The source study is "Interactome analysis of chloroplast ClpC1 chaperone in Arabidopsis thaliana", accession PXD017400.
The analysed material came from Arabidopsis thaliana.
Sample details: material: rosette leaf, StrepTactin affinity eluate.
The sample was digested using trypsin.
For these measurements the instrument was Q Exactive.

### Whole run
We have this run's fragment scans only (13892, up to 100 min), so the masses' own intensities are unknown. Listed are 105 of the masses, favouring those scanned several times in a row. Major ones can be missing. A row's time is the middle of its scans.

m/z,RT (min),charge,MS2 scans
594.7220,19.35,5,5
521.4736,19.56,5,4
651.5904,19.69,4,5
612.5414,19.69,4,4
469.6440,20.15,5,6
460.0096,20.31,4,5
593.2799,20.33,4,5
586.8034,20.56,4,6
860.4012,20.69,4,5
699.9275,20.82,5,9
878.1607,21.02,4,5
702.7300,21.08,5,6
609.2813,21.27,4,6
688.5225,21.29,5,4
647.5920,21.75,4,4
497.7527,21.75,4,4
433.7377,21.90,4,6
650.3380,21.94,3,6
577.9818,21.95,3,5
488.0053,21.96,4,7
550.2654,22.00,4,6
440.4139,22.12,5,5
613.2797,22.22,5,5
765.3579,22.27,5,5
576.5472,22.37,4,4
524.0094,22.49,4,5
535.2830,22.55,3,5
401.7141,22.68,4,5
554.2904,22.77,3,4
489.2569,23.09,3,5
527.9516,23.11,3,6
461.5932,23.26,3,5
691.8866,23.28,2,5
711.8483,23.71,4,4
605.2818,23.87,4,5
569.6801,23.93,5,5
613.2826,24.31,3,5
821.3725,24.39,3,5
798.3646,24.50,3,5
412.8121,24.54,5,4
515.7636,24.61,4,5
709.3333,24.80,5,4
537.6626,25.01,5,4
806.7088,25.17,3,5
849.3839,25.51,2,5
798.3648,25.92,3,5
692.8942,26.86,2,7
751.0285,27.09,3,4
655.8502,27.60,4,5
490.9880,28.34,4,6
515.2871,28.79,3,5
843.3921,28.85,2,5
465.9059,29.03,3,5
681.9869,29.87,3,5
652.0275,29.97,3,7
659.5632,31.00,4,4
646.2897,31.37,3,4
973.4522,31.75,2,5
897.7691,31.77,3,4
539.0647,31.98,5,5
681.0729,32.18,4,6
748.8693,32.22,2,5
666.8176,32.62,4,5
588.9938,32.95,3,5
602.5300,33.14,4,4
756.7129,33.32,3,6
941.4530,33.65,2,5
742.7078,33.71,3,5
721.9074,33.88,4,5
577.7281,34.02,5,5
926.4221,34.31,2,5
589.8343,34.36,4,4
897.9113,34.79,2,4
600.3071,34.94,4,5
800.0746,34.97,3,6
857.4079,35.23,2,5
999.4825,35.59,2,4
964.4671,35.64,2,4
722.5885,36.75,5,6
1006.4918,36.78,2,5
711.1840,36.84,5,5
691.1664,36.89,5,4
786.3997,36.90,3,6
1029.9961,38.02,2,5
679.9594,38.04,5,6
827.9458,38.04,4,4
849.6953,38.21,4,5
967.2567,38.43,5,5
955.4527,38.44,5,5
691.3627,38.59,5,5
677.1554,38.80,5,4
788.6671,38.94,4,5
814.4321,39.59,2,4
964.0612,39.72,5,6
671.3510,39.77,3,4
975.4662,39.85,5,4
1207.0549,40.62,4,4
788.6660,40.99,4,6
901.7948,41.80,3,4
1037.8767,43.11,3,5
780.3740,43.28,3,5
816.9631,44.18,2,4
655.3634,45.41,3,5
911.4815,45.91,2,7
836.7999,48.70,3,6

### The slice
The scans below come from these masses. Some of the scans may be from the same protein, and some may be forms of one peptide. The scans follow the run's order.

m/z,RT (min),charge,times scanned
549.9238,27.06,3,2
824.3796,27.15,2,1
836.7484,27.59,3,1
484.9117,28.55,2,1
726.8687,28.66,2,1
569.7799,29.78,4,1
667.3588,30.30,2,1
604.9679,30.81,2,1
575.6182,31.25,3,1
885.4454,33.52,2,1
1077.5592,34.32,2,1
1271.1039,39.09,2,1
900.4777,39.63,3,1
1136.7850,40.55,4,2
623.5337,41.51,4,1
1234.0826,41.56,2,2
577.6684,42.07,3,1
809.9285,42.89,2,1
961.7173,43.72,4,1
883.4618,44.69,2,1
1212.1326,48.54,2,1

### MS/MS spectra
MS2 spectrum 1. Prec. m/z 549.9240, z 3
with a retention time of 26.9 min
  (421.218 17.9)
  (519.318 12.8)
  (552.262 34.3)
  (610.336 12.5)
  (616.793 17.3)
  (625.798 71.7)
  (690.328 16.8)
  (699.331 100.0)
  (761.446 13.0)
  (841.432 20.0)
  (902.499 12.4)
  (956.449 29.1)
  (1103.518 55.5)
Candidates, best first: {"SYFFFDGRHNTEK": "90%"}
Matched peaks:
m/z 421.22: y7^2+
m/z 552.26: y9^2+
m/z 616.79: y10-18^2+
m/z 625.80: y10^2+
m/z 690.33: y11-18^2+
m/z 699.33: y11^2+
m/z 841.43: y7
m/z 956.45: y8
m/z 1103.52: y9

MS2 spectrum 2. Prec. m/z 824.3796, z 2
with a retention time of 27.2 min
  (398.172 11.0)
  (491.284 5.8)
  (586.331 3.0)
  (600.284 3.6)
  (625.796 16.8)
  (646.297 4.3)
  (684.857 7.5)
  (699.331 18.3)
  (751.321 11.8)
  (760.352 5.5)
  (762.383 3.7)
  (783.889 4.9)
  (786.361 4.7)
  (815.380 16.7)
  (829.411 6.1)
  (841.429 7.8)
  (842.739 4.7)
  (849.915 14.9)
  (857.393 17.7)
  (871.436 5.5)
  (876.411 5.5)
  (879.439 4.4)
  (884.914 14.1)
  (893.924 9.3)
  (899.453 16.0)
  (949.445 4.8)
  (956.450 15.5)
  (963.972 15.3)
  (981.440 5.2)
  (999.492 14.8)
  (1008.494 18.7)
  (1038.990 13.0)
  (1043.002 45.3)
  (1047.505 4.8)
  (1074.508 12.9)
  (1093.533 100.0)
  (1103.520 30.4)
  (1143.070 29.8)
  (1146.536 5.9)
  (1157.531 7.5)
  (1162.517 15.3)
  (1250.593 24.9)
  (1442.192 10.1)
The same neutral mass as scan 1, at another charge and at about the same time. Recurring here: that scan's y7, y8, y9, y10^2+ and y11^2+.
Candidates, best first: {"SYFFFDGRHNTEK": "99%"}
Matched peaks:
m/z 398.17: b3
m/z 625.80: y10^2+
m/z 699.33: y11^2+
m/z 751.32: b12^2+
m/z 815.38: prec-18^2+
m/z 841.43: y7
m/z 956.45: y8
m/z 1103.52: y9
m/z 1157.53: b9
m/z 1250.59: y10

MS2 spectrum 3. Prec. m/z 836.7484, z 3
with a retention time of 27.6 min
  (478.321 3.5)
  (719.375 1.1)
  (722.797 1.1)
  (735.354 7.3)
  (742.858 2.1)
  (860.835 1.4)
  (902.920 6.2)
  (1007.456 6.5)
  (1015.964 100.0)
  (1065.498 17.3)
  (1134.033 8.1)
Candidates, best first: {"KIHVPEGYDYELYNRNDINR": "90%"}
Matched peaks:
m/z 478.32: b4
m/z 735.35: y11^2+
m/z 902.92: y14^2+
m/z 1007.46: y16-17^2+
m/z 1015.96: y16^2+
m/z 1065.50: y17^2+
m/z 1134.03: y18^2+

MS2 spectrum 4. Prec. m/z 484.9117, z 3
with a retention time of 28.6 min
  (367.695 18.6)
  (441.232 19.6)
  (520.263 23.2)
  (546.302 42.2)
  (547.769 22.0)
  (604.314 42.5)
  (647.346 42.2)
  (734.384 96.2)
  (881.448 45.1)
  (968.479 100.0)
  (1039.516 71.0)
Candidates, best first: {"LNWASFSTGEK[Carbamidomethyl]R": "50%", "LNWASFSTGE[Carbamidomethyl]KR": "20%"}
Same sequence; the site is what is uncertain.
Matched peaks (top candidate):
m/z 367.70: y6^2+
m/z 441.23: y7^2+
m/z 520.26: y9^2+
m/z 546.30: y4
m/z 647.35: y5
m/z 734.38: y6
m/z 881.45: y7
m/z 968.48: y8
m/z 1039.52: y9

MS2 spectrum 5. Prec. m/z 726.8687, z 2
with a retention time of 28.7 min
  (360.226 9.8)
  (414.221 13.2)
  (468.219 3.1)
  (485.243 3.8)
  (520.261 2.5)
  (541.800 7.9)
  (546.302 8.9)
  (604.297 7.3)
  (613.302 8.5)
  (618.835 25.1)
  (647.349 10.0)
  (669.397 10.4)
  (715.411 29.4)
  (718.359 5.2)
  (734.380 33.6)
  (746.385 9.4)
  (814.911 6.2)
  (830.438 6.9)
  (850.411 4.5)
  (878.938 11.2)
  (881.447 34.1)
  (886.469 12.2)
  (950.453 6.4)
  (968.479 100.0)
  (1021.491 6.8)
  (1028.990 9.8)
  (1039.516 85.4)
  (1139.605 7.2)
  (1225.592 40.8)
Candidates, best first: {"LNWASFSTGEK[Carbamidomethyl]R": "50%", "LNWASFSTGE[Carbamidomethyl]KR": "20%"}
Same sequence; the site is what is uncertain.
Matched peaks (top candidate):
m/z 468.22: b4-17
m/z 520.26: y9^2+
m/z 546.30: y4
m/z 604.30: y10-18^2+
m/z 613.30: y10^2+
m/z 647.35: y5
m/z 718.36: prec-17^2+
m/z 734.38: y6
m/z 881.45: y7
m/z 968.48: y8
m/z 1039.52: y9
m/z 1225.59: y10

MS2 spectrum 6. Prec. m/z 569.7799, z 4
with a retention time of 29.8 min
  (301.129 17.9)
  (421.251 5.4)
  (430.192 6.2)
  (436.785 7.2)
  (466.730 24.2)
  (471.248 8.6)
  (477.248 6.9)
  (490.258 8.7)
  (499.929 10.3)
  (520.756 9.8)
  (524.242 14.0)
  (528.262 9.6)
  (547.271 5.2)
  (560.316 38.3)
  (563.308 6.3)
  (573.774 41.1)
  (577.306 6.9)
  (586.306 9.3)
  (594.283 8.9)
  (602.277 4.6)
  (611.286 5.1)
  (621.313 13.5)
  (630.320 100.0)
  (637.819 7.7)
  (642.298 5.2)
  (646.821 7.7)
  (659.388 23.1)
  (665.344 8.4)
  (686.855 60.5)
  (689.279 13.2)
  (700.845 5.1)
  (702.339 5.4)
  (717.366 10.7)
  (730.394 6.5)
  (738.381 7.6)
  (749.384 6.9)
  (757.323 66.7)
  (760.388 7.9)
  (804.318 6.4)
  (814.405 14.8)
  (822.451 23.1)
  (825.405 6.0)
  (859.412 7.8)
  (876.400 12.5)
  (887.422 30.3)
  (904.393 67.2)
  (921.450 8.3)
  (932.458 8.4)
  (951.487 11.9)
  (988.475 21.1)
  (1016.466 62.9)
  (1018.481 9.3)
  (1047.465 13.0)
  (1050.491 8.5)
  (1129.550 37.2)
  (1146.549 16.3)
Candidates, best first: {"YHGLGNDFILVDNRDSSEPK": "99%"}
Matched peaks:
m/z 301.13: b2
m/z 466.73: y8^2+
m/z 524.24: y9^2+
m/z 528.26: b5
m/z 547.27: y5
m/z 573.77: y10^2+
m/z 621.31: y11-18^2+
m/z 630.32: y11^2+
m/z 642.30: b6
m/z 686.86: y12^2+
m/z 757.32: b7
m/z 760.39: y13^2+
m/z 876.40: a8
m/z 904.39: b8
m/z 932.46: y8
m/z 988.48: y18^2+
m/z 1047.47: y9
m/z 1146.55: y10

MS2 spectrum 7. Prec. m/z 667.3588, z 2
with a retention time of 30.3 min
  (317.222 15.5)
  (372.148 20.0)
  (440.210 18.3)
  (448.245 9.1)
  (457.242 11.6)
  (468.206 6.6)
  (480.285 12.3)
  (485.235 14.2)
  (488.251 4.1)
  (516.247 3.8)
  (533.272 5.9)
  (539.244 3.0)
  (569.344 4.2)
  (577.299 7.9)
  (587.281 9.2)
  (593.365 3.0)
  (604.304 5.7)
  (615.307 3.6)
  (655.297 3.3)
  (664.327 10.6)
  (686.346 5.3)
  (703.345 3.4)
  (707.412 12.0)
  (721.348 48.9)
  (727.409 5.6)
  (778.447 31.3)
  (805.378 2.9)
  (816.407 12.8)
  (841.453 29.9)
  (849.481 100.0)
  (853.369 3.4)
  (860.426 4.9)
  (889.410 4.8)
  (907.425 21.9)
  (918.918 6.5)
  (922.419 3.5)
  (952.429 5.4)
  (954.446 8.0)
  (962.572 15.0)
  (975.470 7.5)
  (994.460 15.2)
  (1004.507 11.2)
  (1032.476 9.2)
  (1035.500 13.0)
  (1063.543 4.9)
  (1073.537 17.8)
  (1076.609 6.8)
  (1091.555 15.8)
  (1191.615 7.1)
Candidates, best first: {"AADNIAANLYAVK": "99%"}
Matched peaks:
m/z 317.22: y3
m/z 372.15: b4
m/z 457.24: a5
m/z 468.21: b5-17
m/z 480.29: y4
m/z 485.24: b5
m/z 539.24: b6-17
m/z 593.37: y5
m/z 707.41: y6
m/z 778.45: y7
m/z 849.48: y8
m/z 962.57: y9
m/z 1076.61: y10
m/z 1191.62: y11
Likely interfering peptide: ALRLDTGNYSWGSEATTR, 3+, precursor 666.66. Ions: b5 569.34, y6 664.33, y7 721.35, b7 727.41, b8 841.45, y8 907.43, y9 994.46

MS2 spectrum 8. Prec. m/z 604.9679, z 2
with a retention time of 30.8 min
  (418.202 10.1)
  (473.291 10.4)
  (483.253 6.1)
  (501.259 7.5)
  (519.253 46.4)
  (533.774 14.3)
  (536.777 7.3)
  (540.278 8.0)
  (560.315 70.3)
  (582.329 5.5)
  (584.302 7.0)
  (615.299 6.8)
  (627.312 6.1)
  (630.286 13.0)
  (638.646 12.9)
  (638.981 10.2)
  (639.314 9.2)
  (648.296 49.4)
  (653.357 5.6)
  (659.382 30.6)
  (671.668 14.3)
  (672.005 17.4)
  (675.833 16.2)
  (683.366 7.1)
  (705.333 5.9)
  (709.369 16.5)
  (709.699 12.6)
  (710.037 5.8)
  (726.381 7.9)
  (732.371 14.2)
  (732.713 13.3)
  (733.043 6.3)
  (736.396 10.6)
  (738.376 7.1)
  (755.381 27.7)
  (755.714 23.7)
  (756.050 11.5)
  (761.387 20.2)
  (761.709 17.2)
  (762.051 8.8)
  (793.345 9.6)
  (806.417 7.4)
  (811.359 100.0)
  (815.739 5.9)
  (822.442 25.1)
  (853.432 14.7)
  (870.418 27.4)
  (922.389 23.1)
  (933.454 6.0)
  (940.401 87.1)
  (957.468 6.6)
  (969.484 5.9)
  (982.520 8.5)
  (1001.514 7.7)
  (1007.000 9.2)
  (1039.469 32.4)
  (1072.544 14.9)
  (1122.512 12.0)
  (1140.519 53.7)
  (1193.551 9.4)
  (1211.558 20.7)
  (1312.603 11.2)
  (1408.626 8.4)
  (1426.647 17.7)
Candidates, best first: unknown

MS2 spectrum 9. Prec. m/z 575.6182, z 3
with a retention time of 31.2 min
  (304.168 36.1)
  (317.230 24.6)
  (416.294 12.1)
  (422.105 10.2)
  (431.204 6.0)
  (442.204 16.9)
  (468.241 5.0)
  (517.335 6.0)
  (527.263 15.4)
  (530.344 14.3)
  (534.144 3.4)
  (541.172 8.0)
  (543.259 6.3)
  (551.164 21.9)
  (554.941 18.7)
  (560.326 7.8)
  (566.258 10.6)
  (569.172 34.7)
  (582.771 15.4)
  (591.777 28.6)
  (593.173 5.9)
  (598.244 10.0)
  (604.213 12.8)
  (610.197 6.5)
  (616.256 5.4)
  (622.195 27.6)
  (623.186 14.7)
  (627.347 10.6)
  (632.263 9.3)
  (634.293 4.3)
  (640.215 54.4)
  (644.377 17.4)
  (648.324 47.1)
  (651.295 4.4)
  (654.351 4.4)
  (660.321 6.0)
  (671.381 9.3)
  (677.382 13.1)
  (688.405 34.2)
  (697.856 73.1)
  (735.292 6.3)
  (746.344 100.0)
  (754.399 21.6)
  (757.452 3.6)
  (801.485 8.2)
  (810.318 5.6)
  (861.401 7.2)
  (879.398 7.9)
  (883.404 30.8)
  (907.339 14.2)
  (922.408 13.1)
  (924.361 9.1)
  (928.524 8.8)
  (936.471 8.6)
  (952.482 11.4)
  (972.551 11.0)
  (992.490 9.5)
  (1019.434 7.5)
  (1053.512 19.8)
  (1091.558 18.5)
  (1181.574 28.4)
Candidates, best first: {"QSAEEAIGNLNGTVIGK plus an aluminium ion in place of three protons (+23.958 Da), site not determined": "90%"}
Matched peaks:
m/z 416.29: y4
m/z 517.34: y5
m/z 551.16: b5-18
m/z 569.17: b5
m/z 622.20: b6-18
m/z 623.19: b6-17
m/z 640.22: b6
m/z 671.38: y7-17
m/z 688.41: y7
m/z 735.29: b7-18
m/z 801.49: y8
m/z 810.32: b8
m/z 907.34: b9-17
m/z 924.36: b9
m/z 972.55: y10
m/z 1019.43: b10-18

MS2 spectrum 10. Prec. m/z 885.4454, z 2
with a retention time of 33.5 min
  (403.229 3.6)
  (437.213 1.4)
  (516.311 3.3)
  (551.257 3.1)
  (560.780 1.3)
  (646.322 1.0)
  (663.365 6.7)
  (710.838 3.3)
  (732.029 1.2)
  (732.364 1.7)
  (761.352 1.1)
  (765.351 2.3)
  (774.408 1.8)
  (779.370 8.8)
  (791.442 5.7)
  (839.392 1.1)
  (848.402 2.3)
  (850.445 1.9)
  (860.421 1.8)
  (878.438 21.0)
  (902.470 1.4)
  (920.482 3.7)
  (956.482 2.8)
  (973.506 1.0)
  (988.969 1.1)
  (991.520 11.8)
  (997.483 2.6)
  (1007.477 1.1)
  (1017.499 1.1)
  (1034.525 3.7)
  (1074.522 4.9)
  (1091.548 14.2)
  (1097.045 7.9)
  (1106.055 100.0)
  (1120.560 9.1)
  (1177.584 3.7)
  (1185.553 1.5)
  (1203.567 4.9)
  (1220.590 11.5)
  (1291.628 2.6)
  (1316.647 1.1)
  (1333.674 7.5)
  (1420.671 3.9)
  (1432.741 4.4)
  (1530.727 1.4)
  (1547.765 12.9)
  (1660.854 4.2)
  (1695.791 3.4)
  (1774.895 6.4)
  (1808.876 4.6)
Candidates, best first: {"GLLTM[Oxidation]GMFRGGSSPVSR picked at isotope +1": "55%"}
Matched peaks:
m/z 902.47: y9
m/z 1220.59: y12-17

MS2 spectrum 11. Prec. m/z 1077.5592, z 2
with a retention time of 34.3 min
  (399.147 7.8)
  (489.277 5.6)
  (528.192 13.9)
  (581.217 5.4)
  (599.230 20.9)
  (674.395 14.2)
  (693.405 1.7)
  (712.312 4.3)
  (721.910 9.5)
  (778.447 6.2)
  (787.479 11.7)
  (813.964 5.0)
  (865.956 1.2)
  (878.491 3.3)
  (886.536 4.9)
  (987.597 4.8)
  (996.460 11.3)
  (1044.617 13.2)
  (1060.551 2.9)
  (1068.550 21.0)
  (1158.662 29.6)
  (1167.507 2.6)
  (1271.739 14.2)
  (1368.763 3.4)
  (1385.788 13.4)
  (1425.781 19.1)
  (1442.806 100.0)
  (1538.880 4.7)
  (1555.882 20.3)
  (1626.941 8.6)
Candidates, best first: {"[Gln->pyro-Glu]-QSAEEAIGNLNGTVIGKNTVR": "99%"}
Matched peaks:
m/z 399.15: b4
m/z 489.28: y4
m/z 528.19: b5
m/z 581.22: b6-18
m/z 599.23: b6
m/z 674.40: y6
m/z 693.41: y13^2+
m/z 712.31: b7
m/z 721.91: y14^2+
m/z 778.45: y15^2+
m/z 787.48: y7
m/z 813.96: y16^2+
m/z 878.49: y17^2+
m/z 886.54: y8
m/z 987.60: y9
m/z 996.46: b10
m/z 1044.62: y10
m/z 1068.55: prec-18^2+
m/z 1158.66: y11
m/z 1167.51: b12
m/z 1271.74: y12
m/z 1368.76: y13-17
m/z 1385.79: y13
m/z 1425.78: y14-17
m/z 1442.81: y14
m/z 1538.88: y15-17
m/z 1555.88: y15
m/z 1626.94: y16

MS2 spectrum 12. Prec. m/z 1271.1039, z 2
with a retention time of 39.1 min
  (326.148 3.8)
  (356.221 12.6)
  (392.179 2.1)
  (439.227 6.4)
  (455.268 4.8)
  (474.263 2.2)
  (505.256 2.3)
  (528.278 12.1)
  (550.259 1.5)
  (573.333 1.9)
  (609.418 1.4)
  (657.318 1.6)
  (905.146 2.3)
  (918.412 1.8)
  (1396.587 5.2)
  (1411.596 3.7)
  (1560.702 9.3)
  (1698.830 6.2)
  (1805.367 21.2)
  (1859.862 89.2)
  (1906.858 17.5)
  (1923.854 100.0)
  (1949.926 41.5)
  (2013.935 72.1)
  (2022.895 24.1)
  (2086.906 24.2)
Candidates, best first: {"ELIVYPTGETM[Oxidation]REYWEPNNLA": "90%"}
Matched peaks:
m/z 326.15: int. PNN
m/z 356.22: b3
m/z 528.28: y5
m/z 657.32: y6
m/z 1698.83: b14
m/z 1859.86: y16-64
m/z 1906.86: y16-17
m/z 1923.85: y16
m/z 1949.93: b16-64
m/z 2013.94: b16
m/z 2086.91: y17

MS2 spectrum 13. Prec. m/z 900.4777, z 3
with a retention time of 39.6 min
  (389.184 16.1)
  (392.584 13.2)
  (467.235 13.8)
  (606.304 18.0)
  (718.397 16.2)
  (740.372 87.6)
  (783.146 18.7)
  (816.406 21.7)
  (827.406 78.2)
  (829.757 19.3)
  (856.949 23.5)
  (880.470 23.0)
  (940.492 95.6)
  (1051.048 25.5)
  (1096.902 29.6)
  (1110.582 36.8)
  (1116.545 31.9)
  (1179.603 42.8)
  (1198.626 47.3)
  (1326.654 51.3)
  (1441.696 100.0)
Candidates, best first: {"VLEKEAFGLAAKDESGILSPFSFSR picked at isotope +1": "90%"}
Matched peaks:
m/z 740.37: y6
m/z 827.41: y7
m/z 940.49: y8
m/z 1110.58: y10
m/z 1179.60: y11-18
m/z 1326.65: y12
m/z 1441.70: y13

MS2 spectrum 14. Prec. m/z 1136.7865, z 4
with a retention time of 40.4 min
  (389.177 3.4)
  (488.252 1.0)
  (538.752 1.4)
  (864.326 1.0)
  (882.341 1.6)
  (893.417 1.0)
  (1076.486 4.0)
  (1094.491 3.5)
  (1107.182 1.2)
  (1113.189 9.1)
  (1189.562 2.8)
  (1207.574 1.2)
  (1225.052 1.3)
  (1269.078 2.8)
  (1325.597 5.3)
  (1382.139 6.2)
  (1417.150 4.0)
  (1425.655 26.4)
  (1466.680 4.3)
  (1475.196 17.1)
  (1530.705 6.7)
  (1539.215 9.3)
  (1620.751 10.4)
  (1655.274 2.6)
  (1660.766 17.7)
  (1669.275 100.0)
Candidates, best first: none found

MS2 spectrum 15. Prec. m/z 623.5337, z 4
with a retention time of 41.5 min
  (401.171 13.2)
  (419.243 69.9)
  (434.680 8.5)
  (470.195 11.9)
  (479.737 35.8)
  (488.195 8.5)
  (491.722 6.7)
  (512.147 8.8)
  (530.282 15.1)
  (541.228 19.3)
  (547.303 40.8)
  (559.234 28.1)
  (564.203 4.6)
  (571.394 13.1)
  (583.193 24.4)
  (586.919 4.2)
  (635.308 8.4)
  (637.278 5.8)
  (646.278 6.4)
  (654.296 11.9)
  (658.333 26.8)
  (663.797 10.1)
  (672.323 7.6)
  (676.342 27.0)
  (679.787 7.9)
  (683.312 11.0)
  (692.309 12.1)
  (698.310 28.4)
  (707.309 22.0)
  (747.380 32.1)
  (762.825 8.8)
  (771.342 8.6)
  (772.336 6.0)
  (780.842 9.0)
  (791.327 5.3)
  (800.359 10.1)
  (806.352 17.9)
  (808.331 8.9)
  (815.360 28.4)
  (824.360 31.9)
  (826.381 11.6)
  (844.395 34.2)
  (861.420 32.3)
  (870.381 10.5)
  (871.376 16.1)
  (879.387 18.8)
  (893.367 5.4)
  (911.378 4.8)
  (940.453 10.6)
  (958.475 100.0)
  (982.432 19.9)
Candidates, best first: {"SAAEEALQSFSGVTMPNAEQPFR with an aluminium ion in place of three protons (+23.958 Da) (unlocalised)": "40%"}
Matched peaks:
m/z 419.24: y3
m/z 479.74: y8^2+
m/z 512.15: b5
m/z 530.28: y4-17
m/z 547.30: y4
m/z 583.19: b6
m/z 658.33: y5-18
m/z 676.34: y5
m/z 747.38: y6
m/z 844.40: y7-17
m/z 861.42: y7
m/z 893.37: b9-18
m/z 911.38: b9
m/z 940.45: y8-18
m/z 958.48: y8

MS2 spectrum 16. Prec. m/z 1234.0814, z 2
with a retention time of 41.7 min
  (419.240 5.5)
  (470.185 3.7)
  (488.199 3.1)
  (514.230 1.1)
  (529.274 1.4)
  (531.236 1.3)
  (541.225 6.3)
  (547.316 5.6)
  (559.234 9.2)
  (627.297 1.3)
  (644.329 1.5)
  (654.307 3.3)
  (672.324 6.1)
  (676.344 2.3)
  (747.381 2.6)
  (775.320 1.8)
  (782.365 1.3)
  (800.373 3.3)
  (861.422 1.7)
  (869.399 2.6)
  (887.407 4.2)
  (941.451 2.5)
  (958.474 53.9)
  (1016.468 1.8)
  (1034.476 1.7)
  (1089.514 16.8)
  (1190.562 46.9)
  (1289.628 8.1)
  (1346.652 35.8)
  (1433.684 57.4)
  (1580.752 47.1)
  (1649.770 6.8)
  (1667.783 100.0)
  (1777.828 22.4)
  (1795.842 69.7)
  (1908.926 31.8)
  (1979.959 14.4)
Candidates, best first: {"SAAEEALQSFSGVTMPNAEQPFR": "99%"}
Matched peaks:
m/z 419.24: y3
m/z 470.19: b5-18
m/z 488.20: b5
m/z 541.23: b6-18
m/z 559.23: b6
m/z 644.33: a7
m/z 654.31: b7-18
m/z 672.32: b7
m/z 676.34: y5
m/z 747.38: y6
m/z 782.37: b8-18
m/z 800.37: b8
m/z 861.42: y7
m/z 869.40: b9-18
m/z 887.41: b9
m/z 941.45: y8-17
m/z 958.47: y8
m/z 1016.47: b10-18
m/z 1034.48: b10
m/z 1089.51: y9
m/z 1190.56: y10
m/z 1289.63: y11
m/z 1346.65: y12
m/z 1433.68: y13
m/z 1580.75: y14
m/z 1649.77: y15-18
m/z 1667.78: y15
m/z 1777.83: y16-18
m/z 1795.84: y16
m/z 1908.93: y17
m/z 1979.96: y18

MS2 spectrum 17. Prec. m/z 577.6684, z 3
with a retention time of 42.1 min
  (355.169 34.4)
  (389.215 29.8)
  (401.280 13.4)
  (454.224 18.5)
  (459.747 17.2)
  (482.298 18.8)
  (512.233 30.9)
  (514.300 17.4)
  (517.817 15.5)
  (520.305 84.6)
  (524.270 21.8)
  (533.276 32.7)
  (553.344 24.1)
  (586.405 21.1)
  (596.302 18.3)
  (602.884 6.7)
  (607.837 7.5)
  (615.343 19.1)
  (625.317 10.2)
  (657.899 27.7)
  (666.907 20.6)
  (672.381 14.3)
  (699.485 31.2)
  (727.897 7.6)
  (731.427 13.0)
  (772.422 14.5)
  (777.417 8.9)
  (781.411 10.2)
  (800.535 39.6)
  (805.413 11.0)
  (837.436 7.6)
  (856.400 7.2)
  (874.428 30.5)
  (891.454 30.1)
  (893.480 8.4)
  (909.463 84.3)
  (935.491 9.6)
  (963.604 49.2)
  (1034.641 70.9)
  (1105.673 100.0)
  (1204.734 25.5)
Candidates, best first: {"ATPEQVAAYTLK[Carbamidomethyl]LLR": "90%"}
Matched peaks:
m/z 401.28: y3
m/z 482.30: y7^2+
m/z 517.82: y8^2+
m/z 520.31: y13^3+
m/z 553.34: y9^2+
m/z 586.41: y4
m/z 596.30: int. PEQVAA
m/z 602.88: y10^2+
m/z 657.90: y11-18^2+
m/z 666.91: y11^2+
m/z 699.49: y5
m/z 731.43: y12^2+
m/z 800.54: y6
m/z 963.60: y7
m/z 1034.64: y8
m/z 1105.67: y9
m/z 1204.73: y10

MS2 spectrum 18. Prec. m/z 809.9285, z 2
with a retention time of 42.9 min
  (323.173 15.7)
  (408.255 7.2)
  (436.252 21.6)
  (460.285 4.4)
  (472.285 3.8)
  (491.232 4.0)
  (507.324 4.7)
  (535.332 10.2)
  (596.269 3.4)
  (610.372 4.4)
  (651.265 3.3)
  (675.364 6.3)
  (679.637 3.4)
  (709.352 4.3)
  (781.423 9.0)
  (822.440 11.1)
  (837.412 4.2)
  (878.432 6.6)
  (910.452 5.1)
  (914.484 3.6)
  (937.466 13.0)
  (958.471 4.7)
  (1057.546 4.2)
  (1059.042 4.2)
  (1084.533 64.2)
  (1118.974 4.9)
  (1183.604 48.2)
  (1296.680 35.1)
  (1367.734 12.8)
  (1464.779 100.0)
Candidates, best first: {"GPPALVFDFSQLEAK": "99%"}
Matched peaks:
m/z 323.17: b4
m/z 436.25: b5
m/z 460.29: y4
m/z 535.33: b6
m/z 675.36: y6
m/z 781.42: y14^2+
m/z 822.44: y7
m/z 937.47: y8
m/z 1084.53: y9
m/z 1183.60: y10
m/z 1296.68: y11
m/z 1367.73: y12
m/z 1464.78: y13

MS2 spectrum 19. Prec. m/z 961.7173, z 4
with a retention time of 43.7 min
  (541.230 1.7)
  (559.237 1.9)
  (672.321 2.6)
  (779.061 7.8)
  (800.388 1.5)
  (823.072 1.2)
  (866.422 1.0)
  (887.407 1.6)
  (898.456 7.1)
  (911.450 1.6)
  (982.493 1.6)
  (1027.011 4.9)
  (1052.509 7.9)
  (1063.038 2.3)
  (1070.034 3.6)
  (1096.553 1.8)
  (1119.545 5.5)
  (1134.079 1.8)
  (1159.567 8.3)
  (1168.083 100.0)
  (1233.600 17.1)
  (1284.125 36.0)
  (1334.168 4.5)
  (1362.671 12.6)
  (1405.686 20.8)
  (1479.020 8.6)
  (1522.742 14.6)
Compared with scan 16, the neutral mass is about 1376.69 Da heavier. The peaks in common include that scan's b6, b7, b8 and b9.
Candidates, best first: {"SAAEEALQSFSGVTMPNAEQPFRLNWASFSTGEKR": "90%"}
Matched peaks:
m/z 541.23: b6-18
m/z 559.24: b6
m/z 672.32: b7
m/z 779.06: y20^3+
m/z 800.39: b8
m/z 887.41: b9
m/z 898.46: y15^2+
m/z 911.45: y8
m/z 982.49: y9
m/z 1027.01: y17^2+
m/z 1119.55: y19^2+
m/z 1159.57: y20-17^2+
m/z 1168.08: y20^2+
m/z 1233.60: y21^2+
m/z 1284.13: y22^2+
m/z 1405.69: y25^2+
m/z 1522.74: y27^2+

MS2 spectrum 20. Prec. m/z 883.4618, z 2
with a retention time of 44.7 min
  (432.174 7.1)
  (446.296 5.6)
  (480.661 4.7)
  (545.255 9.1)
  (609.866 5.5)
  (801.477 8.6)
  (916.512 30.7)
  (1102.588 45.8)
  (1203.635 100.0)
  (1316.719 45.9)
Candidates, best first: {"TNSFLTWDNLQSVLK": "90%"}
Matched peaks:
m/z 446.30: y4
m/z 801.48: y7
m/z 916.51: y8
m/z 1102.59: y9
m/z 1203.64: y10
m/z 1316.72: y11

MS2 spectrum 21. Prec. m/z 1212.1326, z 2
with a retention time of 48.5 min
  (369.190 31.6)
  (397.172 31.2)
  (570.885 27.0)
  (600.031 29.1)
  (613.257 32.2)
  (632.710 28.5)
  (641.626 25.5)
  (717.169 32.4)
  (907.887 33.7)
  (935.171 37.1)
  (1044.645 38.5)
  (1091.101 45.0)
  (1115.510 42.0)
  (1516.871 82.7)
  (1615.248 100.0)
Candidates, best first: {"[Gln->pyro-Glu]-QADVESFFSQEKPVYVILAAAK": "60%"}
Matched peaks:
m/z 397.17: b4
m/z 613.26: b6
m/z 1044.65: y10
m/z 1516.87: y14

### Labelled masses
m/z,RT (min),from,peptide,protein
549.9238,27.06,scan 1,SYFFFDGRHNTEK,ESM1
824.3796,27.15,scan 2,SYFFFDGRHNTEK,ESM1
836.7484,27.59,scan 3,KIHVPEGYDYELYNRNDINR,RGP2
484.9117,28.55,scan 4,LNWASFSTGEK[Carbamidomethyl]R (uncertain),"RBP47A (or a close relative), if the peptide is right"
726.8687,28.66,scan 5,LNWASFSTGEK[Carbamidomethyl]R (uncertain),"RBP47A (or a close relative), if the peptide is right"
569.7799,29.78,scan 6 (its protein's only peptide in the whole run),YHGLGNDFILVDNRDSSEPK,DAPF (rests on one peptide)
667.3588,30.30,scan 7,AADNIAANLYAVK,HCF136
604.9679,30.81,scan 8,unassigned,-
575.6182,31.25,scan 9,"QSAEEAIGNLNGTVIGK and an aluminium ion in place of three protons (+23.958 Da), position not fixed by the fragments",RBP47A
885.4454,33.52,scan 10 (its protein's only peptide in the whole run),GLLTM[Oxidation]GMFRGGSSPVSR picked at isotope +1 (uncertain),"MMS19, if the peptide is right (rests on one peptide)"
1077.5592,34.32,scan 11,[Gln->pyro-Glu]-QSAEEAIGNLNGTVIGKNTVR,RBP47A
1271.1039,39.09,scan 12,ELIVYPTGETM[Oxidation]REYWEPNNLA,ESM1
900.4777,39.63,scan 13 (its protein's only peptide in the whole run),VLEKEAFGLAAKDESGILSPFSFSR picked at isotope +1,CAD7 (rests on one peptide)
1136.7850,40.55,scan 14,unassigned,-
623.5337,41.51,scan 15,SAAEEALQSFSGVTMPNAEQPFR + an aluminium ion in place of three protons (+23.958 Da) (site open) (only a guess),"RBP47A, if the peptide is right"
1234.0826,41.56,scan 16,SAAEEALQSFSGVTMPNAEQPFR,RBP47A
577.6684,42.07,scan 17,ATPEQVAAYTLK[Carbamidomethyl]LLR,FBA2
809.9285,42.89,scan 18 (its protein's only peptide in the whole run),GPPALVFDFSQLEAK,At2g21390 (rests on one peptide)
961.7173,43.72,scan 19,SAAEEALQSFSGVTMPNAEQPFRLNWASFSTGEKR,RBP47A
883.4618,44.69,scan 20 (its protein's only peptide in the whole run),TNSFLTWDNLQSVLK,IDH6 (rests on one peptide)
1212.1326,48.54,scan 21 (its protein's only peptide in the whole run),[Gln->pyro-Glu]-QADVESFFSQEKPVYVILAAAK (uncertain),"GER1, if the peptide is right (rests on one peptide)"

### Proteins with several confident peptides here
- Scans 1, 2 and 12: 2 peptides of GDSL esterase/lipase ESM1 (ESM1, Q9LJG3). These scans cover residues 319-331 and 355-375 of its 392 residues.
- Scans 9, 11, 16 and 19: 4 peptides of Polyadenylate-binding protein RBP47A (RBP47A, F4I3B3). These scans cover residues 171-205 and 373-393 of its 445 residues. Scans 4, 5 and 15 may belong here too.